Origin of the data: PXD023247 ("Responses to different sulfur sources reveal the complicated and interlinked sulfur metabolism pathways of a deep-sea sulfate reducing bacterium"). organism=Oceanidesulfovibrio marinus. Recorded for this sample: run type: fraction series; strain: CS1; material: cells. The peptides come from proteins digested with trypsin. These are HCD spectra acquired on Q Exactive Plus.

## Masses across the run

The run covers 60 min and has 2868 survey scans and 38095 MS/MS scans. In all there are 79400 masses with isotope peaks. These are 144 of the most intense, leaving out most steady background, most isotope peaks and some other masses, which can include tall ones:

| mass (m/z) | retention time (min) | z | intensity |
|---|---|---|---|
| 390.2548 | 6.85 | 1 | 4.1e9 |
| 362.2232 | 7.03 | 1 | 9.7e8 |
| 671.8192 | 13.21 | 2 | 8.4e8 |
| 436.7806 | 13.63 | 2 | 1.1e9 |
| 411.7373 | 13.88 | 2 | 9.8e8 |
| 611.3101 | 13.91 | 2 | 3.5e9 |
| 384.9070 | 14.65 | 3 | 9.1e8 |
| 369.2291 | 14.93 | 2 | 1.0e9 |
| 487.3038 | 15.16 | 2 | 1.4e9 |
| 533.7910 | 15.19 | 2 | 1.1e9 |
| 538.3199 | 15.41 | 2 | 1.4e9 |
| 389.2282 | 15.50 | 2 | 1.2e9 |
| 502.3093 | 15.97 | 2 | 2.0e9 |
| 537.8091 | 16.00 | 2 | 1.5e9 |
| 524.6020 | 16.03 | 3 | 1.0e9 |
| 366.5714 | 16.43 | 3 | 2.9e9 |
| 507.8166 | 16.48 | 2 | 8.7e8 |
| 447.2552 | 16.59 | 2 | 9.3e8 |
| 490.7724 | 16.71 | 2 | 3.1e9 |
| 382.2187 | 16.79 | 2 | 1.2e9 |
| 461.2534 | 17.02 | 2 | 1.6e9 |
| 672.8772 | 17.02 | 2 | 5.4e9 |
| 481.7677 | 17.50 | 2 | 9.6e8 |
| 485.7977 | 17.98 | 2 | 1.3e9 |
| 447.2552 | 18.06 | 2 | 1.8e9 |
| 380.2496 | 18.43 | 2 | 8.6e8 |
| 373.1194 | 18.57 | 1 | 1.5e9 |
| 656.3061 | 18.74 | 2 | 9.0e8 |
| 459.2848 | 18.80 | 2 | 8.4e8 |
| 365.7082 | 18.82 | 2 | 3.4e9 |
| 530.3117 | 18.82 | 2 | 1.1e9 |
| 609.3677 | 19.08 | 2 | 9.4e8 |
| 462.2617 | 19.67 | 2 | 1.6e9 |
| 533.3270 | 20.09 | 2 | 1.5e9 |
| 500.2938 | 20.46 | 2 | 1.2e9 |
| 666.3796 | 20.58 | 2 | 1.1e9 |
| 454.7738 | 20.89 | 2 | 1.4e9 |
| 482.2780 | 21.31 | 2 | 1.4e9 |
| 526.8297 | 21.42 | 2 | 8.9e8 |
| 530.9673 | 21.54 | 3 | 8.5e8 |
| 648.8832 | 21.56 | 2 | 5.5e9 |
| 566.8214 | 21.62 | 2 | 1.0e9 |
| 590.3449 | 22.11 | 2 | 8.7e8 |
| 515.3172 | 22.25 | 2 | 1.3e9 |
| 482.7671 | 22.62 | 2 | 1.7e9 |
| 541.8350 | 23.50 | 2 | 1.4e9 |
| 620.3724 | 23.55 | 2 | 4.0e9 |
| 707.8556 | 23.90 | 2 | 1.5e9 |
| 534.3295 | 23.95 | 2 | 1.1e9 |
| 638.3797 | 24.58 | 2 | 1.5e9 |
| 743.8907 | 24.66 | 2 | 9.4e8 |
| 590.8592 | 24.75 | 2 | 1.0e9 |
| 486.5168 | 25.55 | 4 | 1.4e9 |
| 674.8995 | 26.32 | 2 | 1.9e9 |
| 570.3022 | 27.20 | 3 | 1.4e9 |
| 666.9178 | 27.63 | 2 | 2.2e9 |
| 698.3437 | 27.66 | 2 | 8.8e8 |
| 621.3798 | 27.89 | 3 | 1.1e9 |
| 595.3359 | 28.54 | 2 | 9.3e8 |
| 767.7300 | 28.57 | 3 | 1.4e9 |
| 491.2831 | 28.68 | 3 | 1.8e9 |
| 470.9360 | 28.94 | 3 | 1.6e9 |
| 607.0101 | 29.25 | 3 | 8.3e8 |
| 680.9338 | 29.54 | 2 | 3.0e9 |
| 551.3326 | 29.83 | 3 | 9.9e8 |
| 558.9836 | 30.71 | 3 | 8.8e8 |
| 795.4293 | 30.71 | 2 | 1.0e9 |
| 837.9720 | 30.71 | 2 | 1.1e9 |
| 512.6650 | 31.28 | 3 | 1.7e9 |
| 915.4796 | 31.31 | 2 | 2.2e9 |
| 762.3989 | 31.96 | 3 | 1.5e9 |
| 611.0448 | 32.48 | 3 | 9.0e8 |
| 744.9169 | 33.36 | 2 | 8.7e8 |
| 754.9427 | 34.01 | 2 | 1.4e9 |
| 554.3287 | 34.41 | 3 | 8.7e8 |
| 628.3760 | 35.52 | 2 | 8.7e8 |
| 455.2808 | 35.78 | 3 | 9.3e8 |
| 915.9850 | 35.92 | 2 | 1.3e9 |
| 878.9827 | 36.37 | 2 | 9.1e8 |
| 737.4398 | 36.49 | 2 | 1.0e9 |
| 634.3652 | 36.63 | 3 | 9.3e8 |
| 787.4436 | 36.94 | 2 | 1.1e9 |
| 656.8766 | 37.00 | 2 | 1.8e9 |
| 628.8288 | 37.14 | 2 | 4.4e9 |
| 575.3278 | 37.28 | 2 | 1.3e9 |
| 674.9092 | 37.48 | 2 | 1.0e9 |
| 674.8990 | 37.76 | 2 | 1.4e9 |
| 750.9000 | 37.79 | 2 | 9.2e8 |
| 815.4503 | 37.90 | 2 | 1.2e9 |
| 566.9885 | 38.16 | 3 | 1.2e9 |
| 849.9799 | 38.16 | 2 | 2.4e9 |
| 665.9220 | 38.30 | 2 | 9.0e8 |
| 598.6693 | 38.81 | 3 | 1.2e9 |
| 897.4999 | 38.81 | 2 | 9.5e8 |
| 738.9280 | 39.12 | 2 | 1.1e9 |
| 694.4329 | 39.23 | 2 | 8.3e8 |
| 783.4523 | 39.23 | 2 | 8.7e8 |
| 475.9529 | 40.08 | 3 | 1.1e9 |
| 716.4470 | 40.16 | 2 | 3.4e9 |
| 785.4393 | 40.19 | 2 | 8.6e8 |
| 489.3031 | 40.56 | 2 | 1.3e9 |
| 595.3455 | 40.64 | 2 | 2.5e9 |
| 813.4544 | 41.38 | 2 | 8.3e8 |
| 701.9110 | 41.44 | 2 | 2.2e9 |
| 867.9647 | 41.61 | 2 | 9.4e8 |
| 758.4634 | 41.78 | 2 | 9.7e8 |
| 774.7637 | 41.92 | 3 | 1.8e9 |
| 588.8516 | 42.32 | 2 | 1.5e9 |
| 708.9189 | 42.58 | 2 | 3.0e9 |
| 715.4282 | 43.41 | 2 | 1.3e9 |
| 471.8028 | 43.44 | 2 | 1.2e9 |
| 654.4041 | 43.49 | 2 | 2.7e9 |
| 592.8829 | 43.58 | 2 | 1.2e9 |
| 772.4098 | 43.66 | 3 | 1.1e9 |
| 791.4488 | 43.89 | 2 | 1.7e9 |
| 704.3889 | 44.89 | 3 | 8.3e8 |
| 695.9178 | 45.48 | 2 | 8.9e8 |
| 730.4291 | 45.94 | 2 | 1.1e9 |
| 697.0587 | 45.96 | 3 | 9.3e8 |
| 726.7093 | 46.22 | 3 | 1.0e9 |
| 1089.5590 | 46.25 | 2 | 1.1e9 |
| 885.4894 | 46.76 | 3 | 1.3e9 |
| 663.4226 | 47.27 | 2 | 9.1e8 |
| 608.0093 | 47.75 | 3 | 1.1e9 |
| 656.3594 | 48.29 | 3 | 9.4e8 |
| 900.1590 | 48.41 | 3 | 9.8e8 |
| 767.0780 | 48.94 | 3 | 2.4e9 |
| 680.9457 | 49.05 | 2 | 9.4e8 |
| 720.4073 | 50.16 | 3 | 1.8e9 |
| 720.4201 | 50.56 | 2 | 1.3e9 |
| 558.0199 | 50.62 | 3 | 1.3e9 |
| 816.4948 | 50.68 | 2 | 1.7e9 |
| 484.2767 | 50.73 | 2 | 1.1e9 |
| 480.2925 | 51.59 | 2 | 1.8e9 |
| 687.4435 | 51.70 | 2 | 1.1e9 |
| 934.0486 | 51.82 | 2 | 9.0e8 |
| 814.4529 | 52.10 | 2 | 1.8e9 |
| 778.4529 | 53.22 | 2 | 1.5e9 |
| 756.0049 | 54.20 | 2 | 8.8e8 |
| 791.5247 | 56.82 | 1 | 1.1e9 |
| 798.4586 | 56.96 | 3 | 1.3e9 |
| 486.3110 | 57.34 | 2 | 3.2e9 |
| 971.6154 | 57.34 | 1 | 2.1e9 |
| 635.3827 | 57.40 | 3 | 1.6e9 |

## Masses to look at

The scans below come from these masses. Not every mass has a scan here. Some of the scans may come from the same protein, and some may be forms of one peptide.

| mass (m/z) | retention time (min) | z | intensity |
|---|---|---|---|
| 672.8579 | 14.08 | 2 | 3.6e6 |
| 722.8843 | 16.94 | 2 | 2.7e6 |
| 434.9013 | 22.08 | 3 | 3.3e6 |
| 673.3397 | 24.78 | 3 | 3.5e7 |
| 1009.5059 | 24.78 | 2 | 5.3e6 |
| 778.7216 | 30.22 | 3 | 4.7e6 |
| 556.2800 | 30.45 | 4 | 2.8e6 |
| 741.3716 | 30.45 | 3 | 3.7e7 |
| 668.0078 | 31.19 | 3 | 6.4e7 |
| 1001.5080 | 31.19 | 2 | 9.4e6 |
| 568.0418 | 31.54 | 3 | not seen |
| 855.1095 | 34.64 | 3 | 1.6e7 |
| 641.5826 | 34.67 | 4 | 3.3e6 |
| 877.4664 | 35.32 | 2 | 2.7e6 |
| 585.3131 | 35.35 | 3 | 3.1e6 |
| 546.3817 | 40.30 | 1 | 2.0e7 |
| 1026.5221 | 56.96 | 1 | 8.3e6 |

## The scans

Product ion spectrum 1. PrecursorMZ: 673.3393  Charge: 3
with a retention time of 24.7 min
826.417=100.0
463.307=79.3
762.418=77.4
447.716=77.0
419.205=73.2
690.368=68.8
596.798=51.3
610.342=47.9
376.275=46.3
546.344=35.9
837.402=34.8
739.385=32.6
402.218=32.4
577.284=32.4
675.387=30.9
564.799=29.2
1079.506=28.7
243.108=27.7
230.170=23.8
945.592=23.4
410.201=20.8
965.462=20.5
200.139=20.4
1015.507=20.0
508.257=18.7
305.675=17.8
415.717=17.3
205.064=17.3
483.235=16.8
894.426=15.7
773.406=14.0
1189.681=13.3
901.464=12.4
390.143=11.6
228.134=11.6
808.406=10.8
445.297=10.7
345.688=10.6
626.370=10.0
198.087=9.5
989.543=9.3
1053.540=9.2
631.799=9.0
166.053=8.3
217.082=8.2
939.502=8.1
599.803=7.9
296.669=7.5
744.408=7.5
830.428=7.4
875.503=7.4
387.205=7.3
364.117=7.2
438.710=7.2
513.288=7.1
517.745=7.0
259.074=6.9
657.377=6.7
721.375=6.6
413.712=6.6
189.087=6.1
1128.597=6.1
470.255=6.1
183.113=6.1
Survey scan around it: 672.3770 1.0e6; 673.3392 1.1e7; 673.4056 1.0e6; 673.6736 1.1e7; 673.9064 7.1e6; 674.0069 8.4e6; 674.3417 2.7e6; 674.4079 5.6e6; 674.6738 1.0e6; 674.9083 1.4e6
Candidate: (+229.16)-M(+31.99)AEIMGANISEM(+15.99)SK(+229.16) 0.60 or (+229.16)-MAEIM(+31.99)GANISEM(+15.99)SK(+229.16) 0.30
Localization is not certain.
Identified fragments for the leading candidate: 376.28 = y1 +K(+229.16); 463.31 = y2 +S; 610.34 = y3 +M(+15.99); 305.68 = y3^2; 739.39 = y4 +E; 826.42 = y5 +S; 413.71 = y5^2; 939.50 = y6 +I; 470.26 = y6^2; 1053.54 = y7 +N; 837.40 = b5; 894.43 = b6 +G; 965.46 = b7 +A; 1079.51 = b8 +N; 445.30 = y2-H2O; 546.34 = y3-CH4SO; 296.67 = y3-H2O^2; 675.39 = y4-CH4SO; 721.38 = y4-H2O; 762.42 = y5-CH4SO; 808.41 = y5-H2O; 875.50 = y6-CH4SO; 989.54 = y7-CH4SO; 243.11 = int GAN; 364.12 = int SEM(+15.99); 230.17 = intact tag

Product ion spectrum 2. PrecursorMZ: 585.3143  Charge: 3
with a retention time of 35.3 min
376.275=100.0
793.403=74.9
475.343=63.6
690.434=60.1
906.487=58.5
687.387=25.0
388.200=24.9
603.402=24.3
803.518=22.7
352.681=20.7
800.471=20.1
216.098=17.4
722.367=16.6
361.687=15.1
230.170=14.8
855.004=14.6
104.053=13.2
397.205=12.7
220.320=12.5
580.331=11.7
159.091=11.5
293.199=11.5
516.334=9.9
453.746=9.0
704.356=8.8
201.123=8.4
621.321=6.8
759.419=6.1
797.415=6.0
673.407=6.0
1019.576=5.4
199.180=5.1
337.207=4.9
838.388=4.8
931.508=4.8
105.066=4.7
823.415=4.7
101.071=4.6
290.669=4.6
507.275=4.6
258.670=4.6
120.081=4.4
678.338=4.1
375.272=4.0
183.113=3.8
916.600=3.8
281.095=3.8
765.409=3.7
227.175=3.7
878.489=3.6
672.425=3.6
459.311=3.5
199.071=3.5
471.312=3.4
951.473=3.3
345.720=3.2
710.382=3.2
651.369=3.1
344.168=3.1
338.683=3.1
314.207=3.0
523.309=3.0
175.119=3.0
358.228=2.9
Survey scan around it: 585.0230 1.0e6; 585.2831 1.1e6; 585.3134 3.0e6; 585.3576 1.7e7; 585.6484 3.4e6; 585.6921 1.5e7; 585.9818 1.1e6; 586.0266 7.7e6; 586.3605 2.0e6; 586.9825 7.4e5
Candidate: (+229.16)-QITDLMDGAGM(+15.99)K(+229.16) 0.99
Identified fragments: 376.28 = y1 +K(+229.16); 523.31 = y2 +M(+15.99); 580.33 = y3 +G; 290.67 = y3^2; 651.37 = y4 +A; 823.42 = y6 +DG; 358.23 = b1 +(+229.16)-Q; 471.31 = b2 +I; 687.39 = b4 +TD; 800.47 = b5 +L; 931.51 = b6 +M; 459.31 = y2-CH4SO; 516.33 = y3-CH4SO; 258.67 = y3-CH4SO^2; 759.42 = y6-CH4SO; 101.07 = Q immonium; 104.05 = M immonium; 230.17 = intact tag

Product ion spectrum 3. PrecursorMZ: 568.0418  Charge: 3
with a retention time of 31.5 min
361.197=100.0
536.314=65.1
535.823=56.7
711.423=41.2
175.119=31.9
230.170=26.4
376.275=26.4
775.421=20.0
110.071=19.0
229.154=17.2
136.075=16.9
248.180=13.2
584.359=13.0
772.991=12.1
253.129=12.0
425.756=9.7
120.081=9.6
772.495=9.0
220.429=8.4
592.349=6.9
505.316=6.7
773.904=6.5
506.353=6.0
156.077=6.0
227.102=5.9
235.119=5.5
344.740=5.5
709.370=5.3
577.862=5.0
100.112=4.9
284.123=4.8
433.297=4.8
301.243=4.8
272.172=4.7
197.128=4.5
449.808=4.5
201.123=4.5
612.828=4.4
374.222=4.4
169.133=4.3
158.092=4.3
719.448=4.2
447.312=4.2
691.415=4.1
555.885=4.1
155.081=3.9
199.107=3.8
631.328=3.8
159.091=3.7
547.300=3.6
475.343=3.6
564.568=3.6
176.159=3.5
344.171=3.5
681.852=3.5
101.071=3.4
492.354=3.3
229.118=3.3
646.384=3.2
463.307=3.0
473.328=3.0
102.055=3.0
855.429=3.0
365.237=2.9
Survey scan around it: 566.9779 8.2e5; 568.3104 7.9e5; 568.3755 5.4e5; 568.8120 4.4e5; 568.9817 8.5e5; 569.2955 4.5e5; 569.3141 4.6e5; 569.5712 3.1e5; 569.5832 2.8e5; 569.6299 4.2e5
Candidate: (+229.16)-TK(+229.16)PLIVTDK(+229.16) 0.60 or none of these 0.40
Identified fragments: 376.28 = y1 +K(+229.16); 592.35 = y3 +TD; 691.42 = y4 +V; 344.74 = b2^2 +(+229.16)-TK(+229.16); 449.81 = b4^2 +PL; 506.35 = b5^2 +I; 555.89 = b6^2 +V; 230.17 = intact tag

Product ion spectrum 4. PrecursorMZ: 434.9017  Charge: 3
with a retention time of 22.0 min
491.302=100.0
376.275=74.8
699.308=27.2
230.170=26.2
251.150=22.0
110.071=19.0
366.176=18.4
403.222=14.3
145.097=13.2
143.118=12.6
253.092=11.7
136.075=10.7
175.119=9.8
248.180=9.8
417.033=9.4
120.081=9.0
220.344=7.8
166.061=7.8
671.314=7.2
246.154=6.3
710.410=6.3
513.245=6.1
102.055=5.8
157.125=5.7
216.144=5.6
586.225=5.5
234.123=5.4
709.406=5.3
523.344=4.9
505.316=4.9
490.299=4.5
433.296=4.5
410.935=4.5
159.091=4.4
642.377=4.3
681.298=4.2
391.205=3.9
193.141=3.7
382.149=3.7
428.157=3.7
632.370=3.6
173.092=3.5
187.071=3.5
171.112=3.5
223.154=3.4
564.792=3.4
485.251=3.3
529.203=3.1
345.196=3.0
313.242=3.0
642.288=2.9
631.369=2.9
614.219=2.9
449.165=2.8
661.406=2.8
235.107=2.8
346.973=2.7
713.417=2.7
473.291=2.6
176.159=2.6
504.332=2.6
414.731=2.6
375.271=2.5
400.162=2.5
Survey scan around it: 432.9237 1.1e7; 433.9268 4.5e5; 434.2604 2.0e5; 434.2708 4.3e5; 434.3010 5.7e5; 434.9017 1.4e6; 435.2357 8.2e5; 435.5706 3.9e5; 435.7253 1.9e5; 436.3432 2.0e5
Candidate: IHDFEGIDK(+229.16) 0.99
Identified fragments: 376.28 = y1 +K(+229.16); 491.30 = y2 +D; 246.15 = y2^2; 661.41 = y4 +GI; 251.15 = b2 +IH; 366.18 = b3 +D; 513.25 = b4 +F; 642.29 = b5 +E; 699.31 = b6 +G; 473.29 = y2-H2O; 681.30 = b6-H2O; 223.15 = a2; 485.25 = a4; 671.31 = a6; 143.12 = int GI-CO; 171.11 = int GI; 187.07 = int EG; 253.09 = int HD; 400.16 = int HDF; 449.17 = int DFEG; 529.20 = int HDFE; 102.06 = E immonium; 110.07 = H immonium; 120.08 = F immonium; 230.17 = intact tag

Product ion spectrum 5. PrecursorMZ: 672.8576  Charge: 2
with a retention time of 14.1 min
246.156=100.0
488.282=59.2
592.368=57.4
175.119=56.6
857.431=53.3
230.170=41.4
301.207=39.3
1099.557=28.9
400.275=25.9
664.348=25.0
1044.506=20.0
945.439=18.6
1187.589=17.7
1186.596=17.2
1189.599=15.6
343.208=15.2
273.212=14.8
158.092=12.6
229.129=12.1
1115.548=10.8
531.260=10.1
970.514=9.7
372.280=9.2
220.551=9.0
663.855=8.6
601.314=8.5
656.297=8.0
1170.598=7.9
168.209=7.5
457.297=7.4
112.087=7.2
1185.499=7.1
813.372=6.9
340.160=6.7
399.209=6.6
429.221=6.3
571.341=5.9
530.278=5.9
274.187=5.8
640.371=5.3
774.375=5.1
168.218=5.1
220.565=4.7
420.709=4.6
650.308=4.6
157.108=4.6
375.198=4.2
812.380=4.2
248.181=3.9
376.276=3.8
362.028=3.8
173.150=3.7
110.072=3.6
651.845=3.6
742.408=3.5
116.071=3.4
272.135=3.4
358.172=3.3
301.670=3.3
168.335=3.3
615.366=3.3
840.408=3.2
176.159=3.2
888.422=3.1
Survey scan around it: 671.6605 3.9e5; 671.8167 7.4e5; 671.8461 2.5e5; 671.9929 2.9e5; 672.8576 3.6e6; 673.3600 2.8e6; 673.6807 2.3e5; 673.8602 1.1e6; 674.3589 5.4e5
Candidate: (+229.16)-AVGNGNDIEAR 0.99
Identified fragments: 175.12 = y1 +R; 246.16 = y2 +A; 375.20 = y3 +E; 488.28 = y4 +I; 774.38 = y7 +GND; 888.42 = y8 +N; 945.44 = y9 +G; 1044.51 = y10 +V; 301.21 = b1 +(+229.16)-A; 400.28 = b2 +V; 457.30 = b3 +G; 571.34 = b4 +N; 742.41 = b6 +GN; 857.43 = b7 +D; 970.51 = b8 +I; 1099.56 = b9 +E; 1170.60 = b10 +A; 157.11 = y1-H2O; 158.09 = y1-NH3; 229.13 = y2-NH3; 358.17 = y3-NH3; 840.41 = b7-NH3; 273.21 = a1; 372.28 = a2; 663.86 = parent-H2O^2; 664.35 = parent-NH3^2; 112.09 = R-NH3 immonium; 230.17 = intact tag

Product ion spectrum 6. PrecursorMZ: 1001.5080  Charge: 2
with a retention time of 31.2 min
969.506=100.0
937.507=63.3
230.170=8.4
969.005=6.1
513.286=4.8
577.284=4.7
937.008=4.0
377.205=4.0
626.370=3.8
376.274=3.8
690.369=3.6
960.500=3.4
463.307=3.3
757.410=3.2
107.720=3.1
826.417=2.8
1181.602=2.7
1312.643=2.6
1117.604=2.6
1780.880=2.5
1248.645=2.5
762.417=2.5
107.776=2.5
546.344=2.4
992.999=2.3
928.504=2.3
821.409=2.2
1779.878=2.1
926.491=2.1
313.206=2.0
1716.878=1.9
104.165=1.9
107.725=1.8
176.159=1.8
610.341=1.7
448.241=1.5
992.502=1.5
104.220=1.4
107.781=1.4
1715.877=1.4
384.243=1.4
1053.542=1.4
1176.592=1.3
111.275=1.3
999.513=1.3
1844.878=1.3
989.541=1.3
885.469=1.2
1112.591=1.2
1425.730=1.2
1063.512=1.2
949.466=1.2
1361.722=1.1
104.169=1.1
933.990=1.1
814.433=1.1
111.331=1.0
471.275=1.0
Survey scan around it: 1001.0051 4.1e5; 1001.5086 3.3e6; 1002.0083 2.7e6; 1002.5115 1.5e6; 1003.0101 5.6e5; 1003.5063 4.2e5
Candidate: (+229.16)-M(+15.99)AEIMGANISEM(+15.99)SK(+229.16) 0.90
Identified fragments: 376.27 = y1 +K(+229.16); 463.31 = y2 +S; 610.34 = y3 +M(+15.99); 826.42 = y5 +SE; 1053.54 = y7 +NI; 1181.60 = y9 +GA; 1312.64 = y10 +M; 1425.73 = y11 +I; 377.21 = b1 +(+229.16)-M(+15.99); 448.24 = b2 +A; 577.28 = b3 +E; 690.37 = b4 +I; 821.41 = b5 +M; 949.47 = b7 +GA; 1063.51 = b8 +N; 1176.59 = b9 +I; 546.34 = y3-CH4SO; 762.42 = y5-CH4SO; 989.54 = y7-CH4SO; 1117.60 = y9-CH4SO; 1248.65 = y10-CH4SO; 1361.72 = y11-CH4SO; 384.24 = b2-CH4SO; 513.29 = b3-CH4SO; 626.37 = b4-CH4SO; 757.41 = b5-CH4SO; 814.43 = b6-CH4SO; 885.47 = b7-CH4SO; 999.51 = b8-CH4SO; 1112.59 = b9-CH4SO; 969.51 = parent-CH4SO^2; 992.50 = parent-H2O^2; 993.00 = parent-NH3^2; 230.17 = intact tag

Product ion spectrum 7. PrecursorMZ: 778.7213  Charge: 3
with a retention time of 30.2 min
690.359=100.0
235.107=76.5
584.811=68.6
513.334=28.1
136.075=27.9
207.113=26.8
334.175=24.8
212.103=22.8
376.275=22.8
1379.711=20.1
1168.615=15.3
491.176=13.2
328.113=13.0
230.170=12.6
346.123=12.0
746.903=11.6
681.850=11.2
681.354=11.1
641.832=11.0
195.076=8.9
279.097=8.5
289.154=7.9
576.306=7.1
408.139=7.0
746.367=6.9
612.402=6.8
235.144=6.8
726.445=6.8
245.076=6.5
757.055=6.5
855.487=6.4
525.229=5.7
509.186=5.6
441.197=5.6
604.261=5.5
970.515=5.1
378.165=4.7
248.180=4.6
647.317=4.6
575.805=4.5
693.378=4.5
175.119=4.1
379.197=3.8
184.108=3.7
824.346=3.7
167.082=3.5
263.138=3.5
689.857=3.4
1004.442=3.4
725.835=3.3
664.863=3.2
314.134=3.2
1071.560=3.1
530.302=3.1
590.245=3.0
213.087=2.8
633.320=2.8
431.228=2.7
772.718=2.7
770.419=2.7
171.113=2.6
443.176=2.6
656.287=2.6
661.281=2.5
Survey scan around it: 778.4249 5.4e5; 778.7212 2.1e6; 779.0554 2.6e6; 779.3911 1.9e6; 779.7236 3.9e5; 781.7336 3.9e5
Candidate: YAVYDETIPNPTDENVHK(+229.16) 0.99
Identified fragments: 376.28 = y1 +K(+229.16); 513.33 = y2 +H; 612.40 = y3 +V; 726.45 = y4 +N; 855.49 = y5 +E; 970.52 = y6 +D; 1071.56 = y7 +T; 1168.62 = y8 +P; 584.81 = y8^2; 641.83 = y9^2 +N; 1379.71 = y10 +P; 690.36 = y10^2; 746.90 = y11^2 +I; 235.11 = b2 +YA; 334.18 = b3 +V; 575.81 = y8-H2O^2; 633.32 = y9-NH3^2; 681.35 = y10-H2O^2; 681.85 = y10-NH3^2; 824.35 = b7-H2O; 207.11 = a2; 772.72 = parent-H2O^3; 171.11 = int AV; 184.11 = int PN-CO; 212.10 = int PN; 235.14 = int VY-CO; 245.08 = int DE; 263.14 = int VY; 279.10 = int YD; 314.13 = int PTD; 328.11 = int DET-H2O; 346.12 = int DET; 378.17 = int VYD; 408.14 = int YDE; 443.18 = int PTDE; 509.19 = int YDET; 525.23 = int PNPTD; 656.29 = int PTDENV; 136.08 = Y immonium; 230.17 = intact tag

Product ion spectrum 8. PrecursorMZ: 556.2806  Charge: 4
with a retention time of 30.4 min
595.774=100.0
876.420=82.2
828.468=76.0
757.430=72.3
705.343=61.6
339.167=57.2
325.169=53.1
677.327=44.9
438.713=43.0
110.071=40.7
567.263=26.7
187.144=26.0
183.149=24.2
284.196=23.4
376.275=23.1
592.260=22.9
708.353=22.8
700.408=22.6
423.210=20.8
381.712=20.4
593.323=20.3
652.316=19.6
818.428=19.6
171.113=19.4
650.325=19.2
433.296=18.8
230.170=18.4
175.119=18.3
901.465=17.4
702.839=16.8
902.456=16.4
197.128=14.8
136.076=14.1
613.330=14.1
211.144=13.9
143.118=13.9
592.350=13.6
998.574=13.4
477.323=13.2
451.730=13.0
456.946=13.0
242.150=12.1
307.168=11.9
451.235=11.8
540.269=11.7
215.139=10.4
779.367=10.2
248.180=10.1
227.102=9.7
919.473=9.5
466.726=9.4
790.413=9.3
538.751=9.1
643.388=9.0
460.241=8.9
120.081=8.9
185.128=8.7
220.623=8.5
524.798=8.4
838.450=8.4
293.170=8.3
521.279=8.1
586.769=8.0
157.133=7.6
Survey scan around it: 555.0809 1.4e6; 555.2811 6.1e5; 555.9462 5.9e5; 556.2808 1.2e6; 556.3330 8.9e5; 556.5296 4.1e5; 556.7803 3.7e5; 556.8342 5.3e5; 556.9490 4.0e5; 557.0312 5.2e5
Candidate: (+229.16)-C(+57.02)DSLITLGGGSSHDC(+57.02)GK(+229.16) 0.99
Identified fragments: 376.28 = y1 +K(+229.16); 433.30 = y2 +G; 593.32 = y3 +C(+57.02); 708.35 = y4 +D; 423.21 = y5^2 +H; 466.73 = y6^2 +S; 538.75 = y8^2 +GS; 567.26 = y9^2 +G; 595.77 = y10^2 +G; 652.32 = y11^2 +L; 702.84 = y12^2 +T; 592.26 = b3 +(+229.16)-C(+57.02)DS; 705.34 = b4 +L; 818.43 = b5 +I; 919.47 = b6 +T; 586.77 = y10-H2O^2; 901.47 = b6-H2O; 110.07 = H immonium; 230.17 = intact tag

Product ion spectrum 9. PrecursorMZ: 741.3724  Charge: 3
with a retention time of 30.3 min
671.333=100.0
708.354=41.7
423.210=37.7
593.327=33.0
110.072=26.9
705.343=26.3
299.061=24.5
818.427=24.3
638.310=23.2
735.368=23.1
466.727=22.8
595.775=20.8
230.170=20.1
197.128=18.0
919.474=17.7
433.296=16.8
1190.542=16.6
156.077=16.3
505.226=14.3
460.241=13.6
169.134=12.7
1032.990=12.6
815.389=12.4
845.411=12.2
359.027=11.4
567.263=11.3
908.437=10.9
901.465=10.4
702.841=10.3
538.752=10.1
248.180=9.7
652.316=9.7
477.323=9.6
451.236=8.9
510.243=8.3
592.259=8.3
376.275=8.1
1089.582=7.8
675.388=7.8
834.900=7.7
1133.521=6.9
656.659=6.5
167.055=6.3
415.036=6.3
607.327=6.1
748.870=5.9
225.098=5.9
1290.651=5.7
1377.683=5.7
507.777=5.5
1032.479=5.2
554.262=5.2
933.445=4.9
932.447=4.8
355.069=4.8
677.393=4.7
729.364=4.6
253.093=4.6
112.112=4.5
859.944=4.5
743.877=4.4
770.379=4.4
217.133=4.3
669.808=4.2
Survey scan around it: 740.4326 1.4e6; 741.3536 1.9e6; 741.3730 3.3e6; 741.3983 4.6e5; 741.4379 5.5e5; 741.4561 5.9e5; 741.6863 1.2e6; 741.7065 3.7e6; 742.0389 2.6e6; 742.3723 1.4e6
Same neutral mass as scan 8, at another charge and at about the same time. Shared peaks include that scan's y4, y5^2, y6^2, y8^2, y9^2, y10^2, y11^2 and y12^2.
Candidate: (+229.16)-C(+57.02)DSLITLGGGSSHDC(+57.02)GK(+229.16) 0.99
Identified fragments: 376.28 = y1 +K(+229.16); 433.30 = y2 +G; 593.33 = y3 +C(+57.02); 708.35 = y4 +D; 845.41 = y5 +H; 423.21 = y5^2; 932.45 = y6 +S; 466.73 = y6^2; 510.24 = y7^2 +S; 538.75 = y8^2 +G; 1133.52 = y9 +G; 567.26 = y9^2; 1190.54 = y10 +G; 595.78 = y10^2; 652.32 = y11^2 +L; 702.84 = y12^2 +T; 505.23 = b2 +(+229.16)-C(+57.02)D; 592.26 = b3 +S; 705.34 = b4 +L; 818.43 = b5 +I; 919.47 = b6 +T; 1089.58 = b8 +LG; 1290.65 = b11 +GGS; 1377.68 = b12 +S; 815.39 = b14^2 +HD; 908.44 = y16-NH3^2; 901.47 = b6-H2O; 748.87 = b13-H2O^2; 735.37 = parent-H2O^3; 225.10 = int SH; 253.09 = int HD; 110.07 = H immonium; 230.17 = intact tag; 933.45 = y6+i

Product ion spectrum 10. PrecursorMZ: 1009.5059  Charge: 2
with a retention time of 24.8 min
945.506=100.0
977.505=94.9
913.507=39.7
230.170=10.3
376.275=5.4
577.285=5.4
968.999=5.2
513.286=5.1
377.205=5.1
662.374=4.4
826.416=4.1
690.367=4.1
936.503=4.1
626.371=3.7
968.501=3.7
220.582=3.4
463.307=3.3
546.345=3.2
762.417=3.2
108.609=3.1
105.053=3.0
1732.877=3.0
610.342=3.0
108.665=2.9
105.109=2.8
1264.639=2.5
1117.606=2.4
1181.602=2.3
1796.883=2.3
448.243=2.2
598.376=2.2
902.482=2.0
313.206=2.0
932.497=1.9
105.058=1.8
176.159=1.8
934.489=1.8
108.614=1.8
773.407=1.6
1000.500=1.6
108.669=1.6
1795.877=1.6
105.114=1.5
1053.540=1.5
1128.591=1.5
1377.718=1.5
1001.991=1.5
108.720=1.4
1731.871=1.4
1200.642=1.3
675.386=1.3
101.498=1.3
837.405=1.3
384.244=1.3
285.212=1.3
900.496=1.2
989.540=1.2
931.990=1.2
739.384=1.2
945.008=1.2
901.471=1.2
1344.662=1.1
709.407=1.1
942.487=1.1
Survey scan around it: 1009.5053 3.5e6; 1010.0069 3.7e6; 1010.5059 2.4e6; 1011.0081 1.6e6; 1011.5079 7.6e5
Candidate: (+229.16)-M(+31.99)AEIMGANISEM(+15.99)SK(+229.16) 0.20 or (+229.16)-MAEIM(+31.99)GANISEM(+15.99)SK(+229.16) 0.20 or none of these 0.60
Localization is not certain.
Identified fragments for the leading candidate: 376.28 = y1 +K(+229.16); 463.31 = y2 +S; 610.34 = y3 +M(+15.99); 739.38 = y4 +E; 826.42 = y5 +S; 1053.54 = y7 +NI; 1181.60 = y9 +GA; 837.41 = b5; 546.35 = y3-CH4SO; 675.39 = y4-CH4SO; 762.42 = y5-CH4SO; 989.54 = y7-CH4SO; 1117.61 = y9-CH4SO; 977.51 = parent-CH4SO^2; 1000.50 = parent-H2O^2; 230.17 = intact tag

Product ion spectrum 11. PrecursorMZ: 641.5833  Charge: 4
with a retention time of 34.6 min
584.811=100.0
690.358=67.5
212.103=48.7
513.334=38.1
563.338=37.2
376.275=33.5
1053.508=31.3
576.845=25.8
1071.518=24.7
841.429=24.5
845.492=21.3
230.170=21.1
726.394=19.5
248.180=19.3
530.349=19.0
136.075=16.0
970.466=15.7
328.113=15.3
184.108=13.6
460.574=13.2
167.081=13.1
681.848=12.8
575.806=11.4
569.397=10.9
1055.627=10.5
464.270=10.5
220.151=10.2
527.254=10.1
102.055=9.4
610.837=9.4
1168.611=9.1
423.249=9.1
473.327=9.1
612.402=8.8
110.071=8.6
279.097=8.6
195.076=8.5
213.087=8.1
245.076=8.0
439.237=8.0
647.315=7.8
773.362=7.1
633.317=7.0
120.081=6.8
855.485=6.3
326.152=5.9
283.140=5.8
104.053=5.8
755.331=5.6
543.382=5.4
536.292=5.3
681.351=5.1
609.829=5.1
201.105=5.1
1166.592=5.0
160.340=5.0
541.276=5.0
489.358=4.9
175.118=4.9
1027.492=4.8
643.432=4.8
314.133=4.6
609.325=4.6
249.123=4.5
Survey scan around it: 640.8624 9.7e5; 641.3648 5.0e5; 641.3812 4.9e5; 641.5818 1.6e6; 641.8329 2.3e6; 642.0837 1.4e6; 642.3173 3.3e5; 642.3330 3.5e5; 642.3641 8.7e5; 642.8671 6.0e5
Relative to scan 7, the neutral mass is about 229.16 Da heavier. Shared peaks include scan 7's y1, y2, y3, y5, y8, y8^2 and y10^2. Shifted by that mass: scan 7's b2 to 464.27, b3 to 563.34.
Candidate: (+229.16)-YAVYDETIPNPTDENVHK(+229.16) 0.99
Identified fragments: 376.28 = y1 +K(+229.16); 513.33 = y2 +H; 612.40 = y3 +V; 855.49 = y5 +EN; 1168.61 = y8 +PTD; 584.81 = y8^2; 690.36 = y10^2 +PN; 460.57 = y10^3; 464.27 = b2 +(+229.16)-YA; 563.34 = b3 +V; 726.39 = b4 +Y; 841.43 = b5 +D; 970.47 = b6 +E; 1071.52 = b7 +T; 575.81 = y8-H2O^2; 633.32 = y9-NH3^2; 681.35 = y10-H2O^2; 681.85 = y10-NH3^2; 1053.51 = b7-H2O; 1166.59 = b8-H2O; 184.11 = int PN-CO; 212.10 = int PN; 245.08 = int DE; 279.10 = int YD; 314.13 = int PTD; 102.06 = E immonium; 110.07 = H immonium; 136.08 = Y immonium; 230.17 = intact tag

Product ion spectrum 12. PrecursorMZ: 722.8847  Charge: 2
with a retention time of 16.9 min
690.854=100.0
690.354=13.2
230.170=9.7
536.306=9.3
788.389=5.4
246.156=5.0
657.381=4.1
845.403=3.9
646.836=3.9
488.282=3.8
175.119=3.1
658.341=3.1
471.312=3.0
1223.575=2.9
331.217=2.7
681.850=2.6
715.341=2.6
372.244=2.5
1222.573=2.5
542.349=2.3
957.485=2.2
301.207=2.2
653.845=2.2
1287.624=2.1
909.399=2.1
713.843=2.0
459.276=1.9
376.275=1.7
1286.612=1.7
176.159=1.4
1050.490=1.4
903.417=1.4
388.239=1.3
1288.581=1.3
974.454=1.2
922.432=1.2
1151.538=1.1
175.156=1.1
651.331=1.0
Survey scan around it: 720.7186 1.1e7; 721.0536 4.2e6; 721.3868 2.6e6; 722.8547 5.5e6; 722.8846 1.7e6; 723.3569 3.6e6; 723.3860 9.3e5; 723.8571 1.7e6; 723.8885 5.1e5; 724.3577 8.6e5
Candidate: (+229.16)-AAVAN(+0.98)GQDIEAR 0.99
Identified fragments: 175.12 = y1 +R; 246.16 = y2 +A; 488.28 = y4 +IE; 788.39 = y7 +GQD; 903.42 = y8 +N(+0.98); 974.45 = y9 +A; 301.21 = b1 +(+229.16)-A; 372.24 = b2 +A; 471.31 = b3 +V; 542.35 = b4 +A; 657.38 = b5 +N(+0.98); 957.49 = b8 +GQD; 230.17 = intact tag

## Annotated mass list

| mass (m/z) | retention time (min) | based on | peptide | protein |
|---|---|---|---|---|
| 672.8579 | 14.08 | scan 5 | (+229.16)-AVGNGNDIEAR | a variant or close relative of Iron-containing alcohol dehydrogenase (A0A6P1Z9T4) |
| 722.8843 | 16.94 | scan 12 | (+229.16)-AAVAN(+0.98)GQDIEAR | Iron-containing alcohol dehydrogenase (A0A6P1Z9T4) |
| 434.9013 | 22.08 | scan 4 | IHDFEGIDK(+229.16) | Iron-containing alcohol dehydrogenase (A0A6P1Z9T4) |
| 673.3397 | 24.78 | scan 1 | (+229.16)-M(+31.99)AEIMGANISEM(+15.99)SK(+229.16) (site uncertain) | Iron-containing alcohol dehydrogenase (A0A6P1Z9T4) |
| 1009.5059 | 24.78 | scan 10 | (+229.16)-M(+31.99)AEIMGANISEM(+15.99)SK(+229.16) (only a guess) | Iron-containing alcohol dehydrogenase (A0A6P1Z9T4), if the peptide is right |
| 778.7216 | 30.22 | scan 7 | YAVYDETIPNPTDENVHK(+229.16) | Iron-containing alcohol dehydrogenase (A0A6P1Z9T4) |
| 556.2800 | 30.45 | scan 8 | (+229.16)-C(+57.02)DSLITLGGGSSHDC(+57.02)GK(+229.16) | Iron-containing alcohol dehydrogenase (A0A6P1Z9T4) |
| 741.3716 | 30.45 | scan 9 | (+229.16)-C(+57.02)DSLITLGGGSSHDC(+57.02)GK(+229.16) | Iron-containing alcohol dehydrogenase (A0A6P1Z9T4) |
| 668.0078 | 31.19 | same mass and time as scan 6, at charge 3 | (+229.16)-M(+15.99)AEIMGANISEM(+15.99)SK(+229.16) | Iron-containing alcohol dehydrogenase (A0A6P1Z9T4) |
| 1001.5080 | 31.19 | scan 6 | (+229.16)-M(+15.99)AEIMGANISEM(+15.99)SK(+229.16) | Iron-containing alcohol dehydrogenase (A0A6P1Z9T4) |
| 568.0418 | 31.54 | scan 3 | (+229.16)-TK(+229.16)PLIVTDK(+229.16) (uncertain) | Iron-containing alcohol dehydrogenase (A0A6P1Z9T4), if the peptide is right |
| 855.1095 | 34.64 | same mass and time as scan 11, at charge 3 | (+229.16)-YAVYDETIPNPTDENVHK(+229.16) | Iron-containing alcohol dehydrogenase (A0A6P1Z9T4) |
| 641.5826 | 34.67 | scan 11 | (+229.16)-YAVYDETIPNPTDENVHK(+229.16) | Iron-containing alcohol dehydrogenase (A0A6P1Z9T4) |
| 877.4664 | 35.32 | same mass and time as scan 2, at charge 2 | (+229.16)-QITDLMDGAGM(+15.99)K(+229.16) | Iron-containing alcohol dehydrogenase (A0A6P1Z9T4) |
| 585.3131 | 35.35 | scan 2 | (+229.16)-QITDLMDGAGM(+15.99)K(+229.16) | Iron-containing alcohol dehydrogenase (A0A6P1Z9T4) |
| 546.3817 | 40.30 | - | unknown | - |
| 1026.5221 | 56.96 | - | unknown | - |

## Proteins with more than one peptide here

- Scans 1, 2, 4, 5, 6, 7, 8, 9, 11 and 12: 7 peptides of Iron-containing alcohol dehydrogenase (DQK91_21595, A0A6P1Z9T4) or of its close relatives. Scans 3 and 10 may belong here too.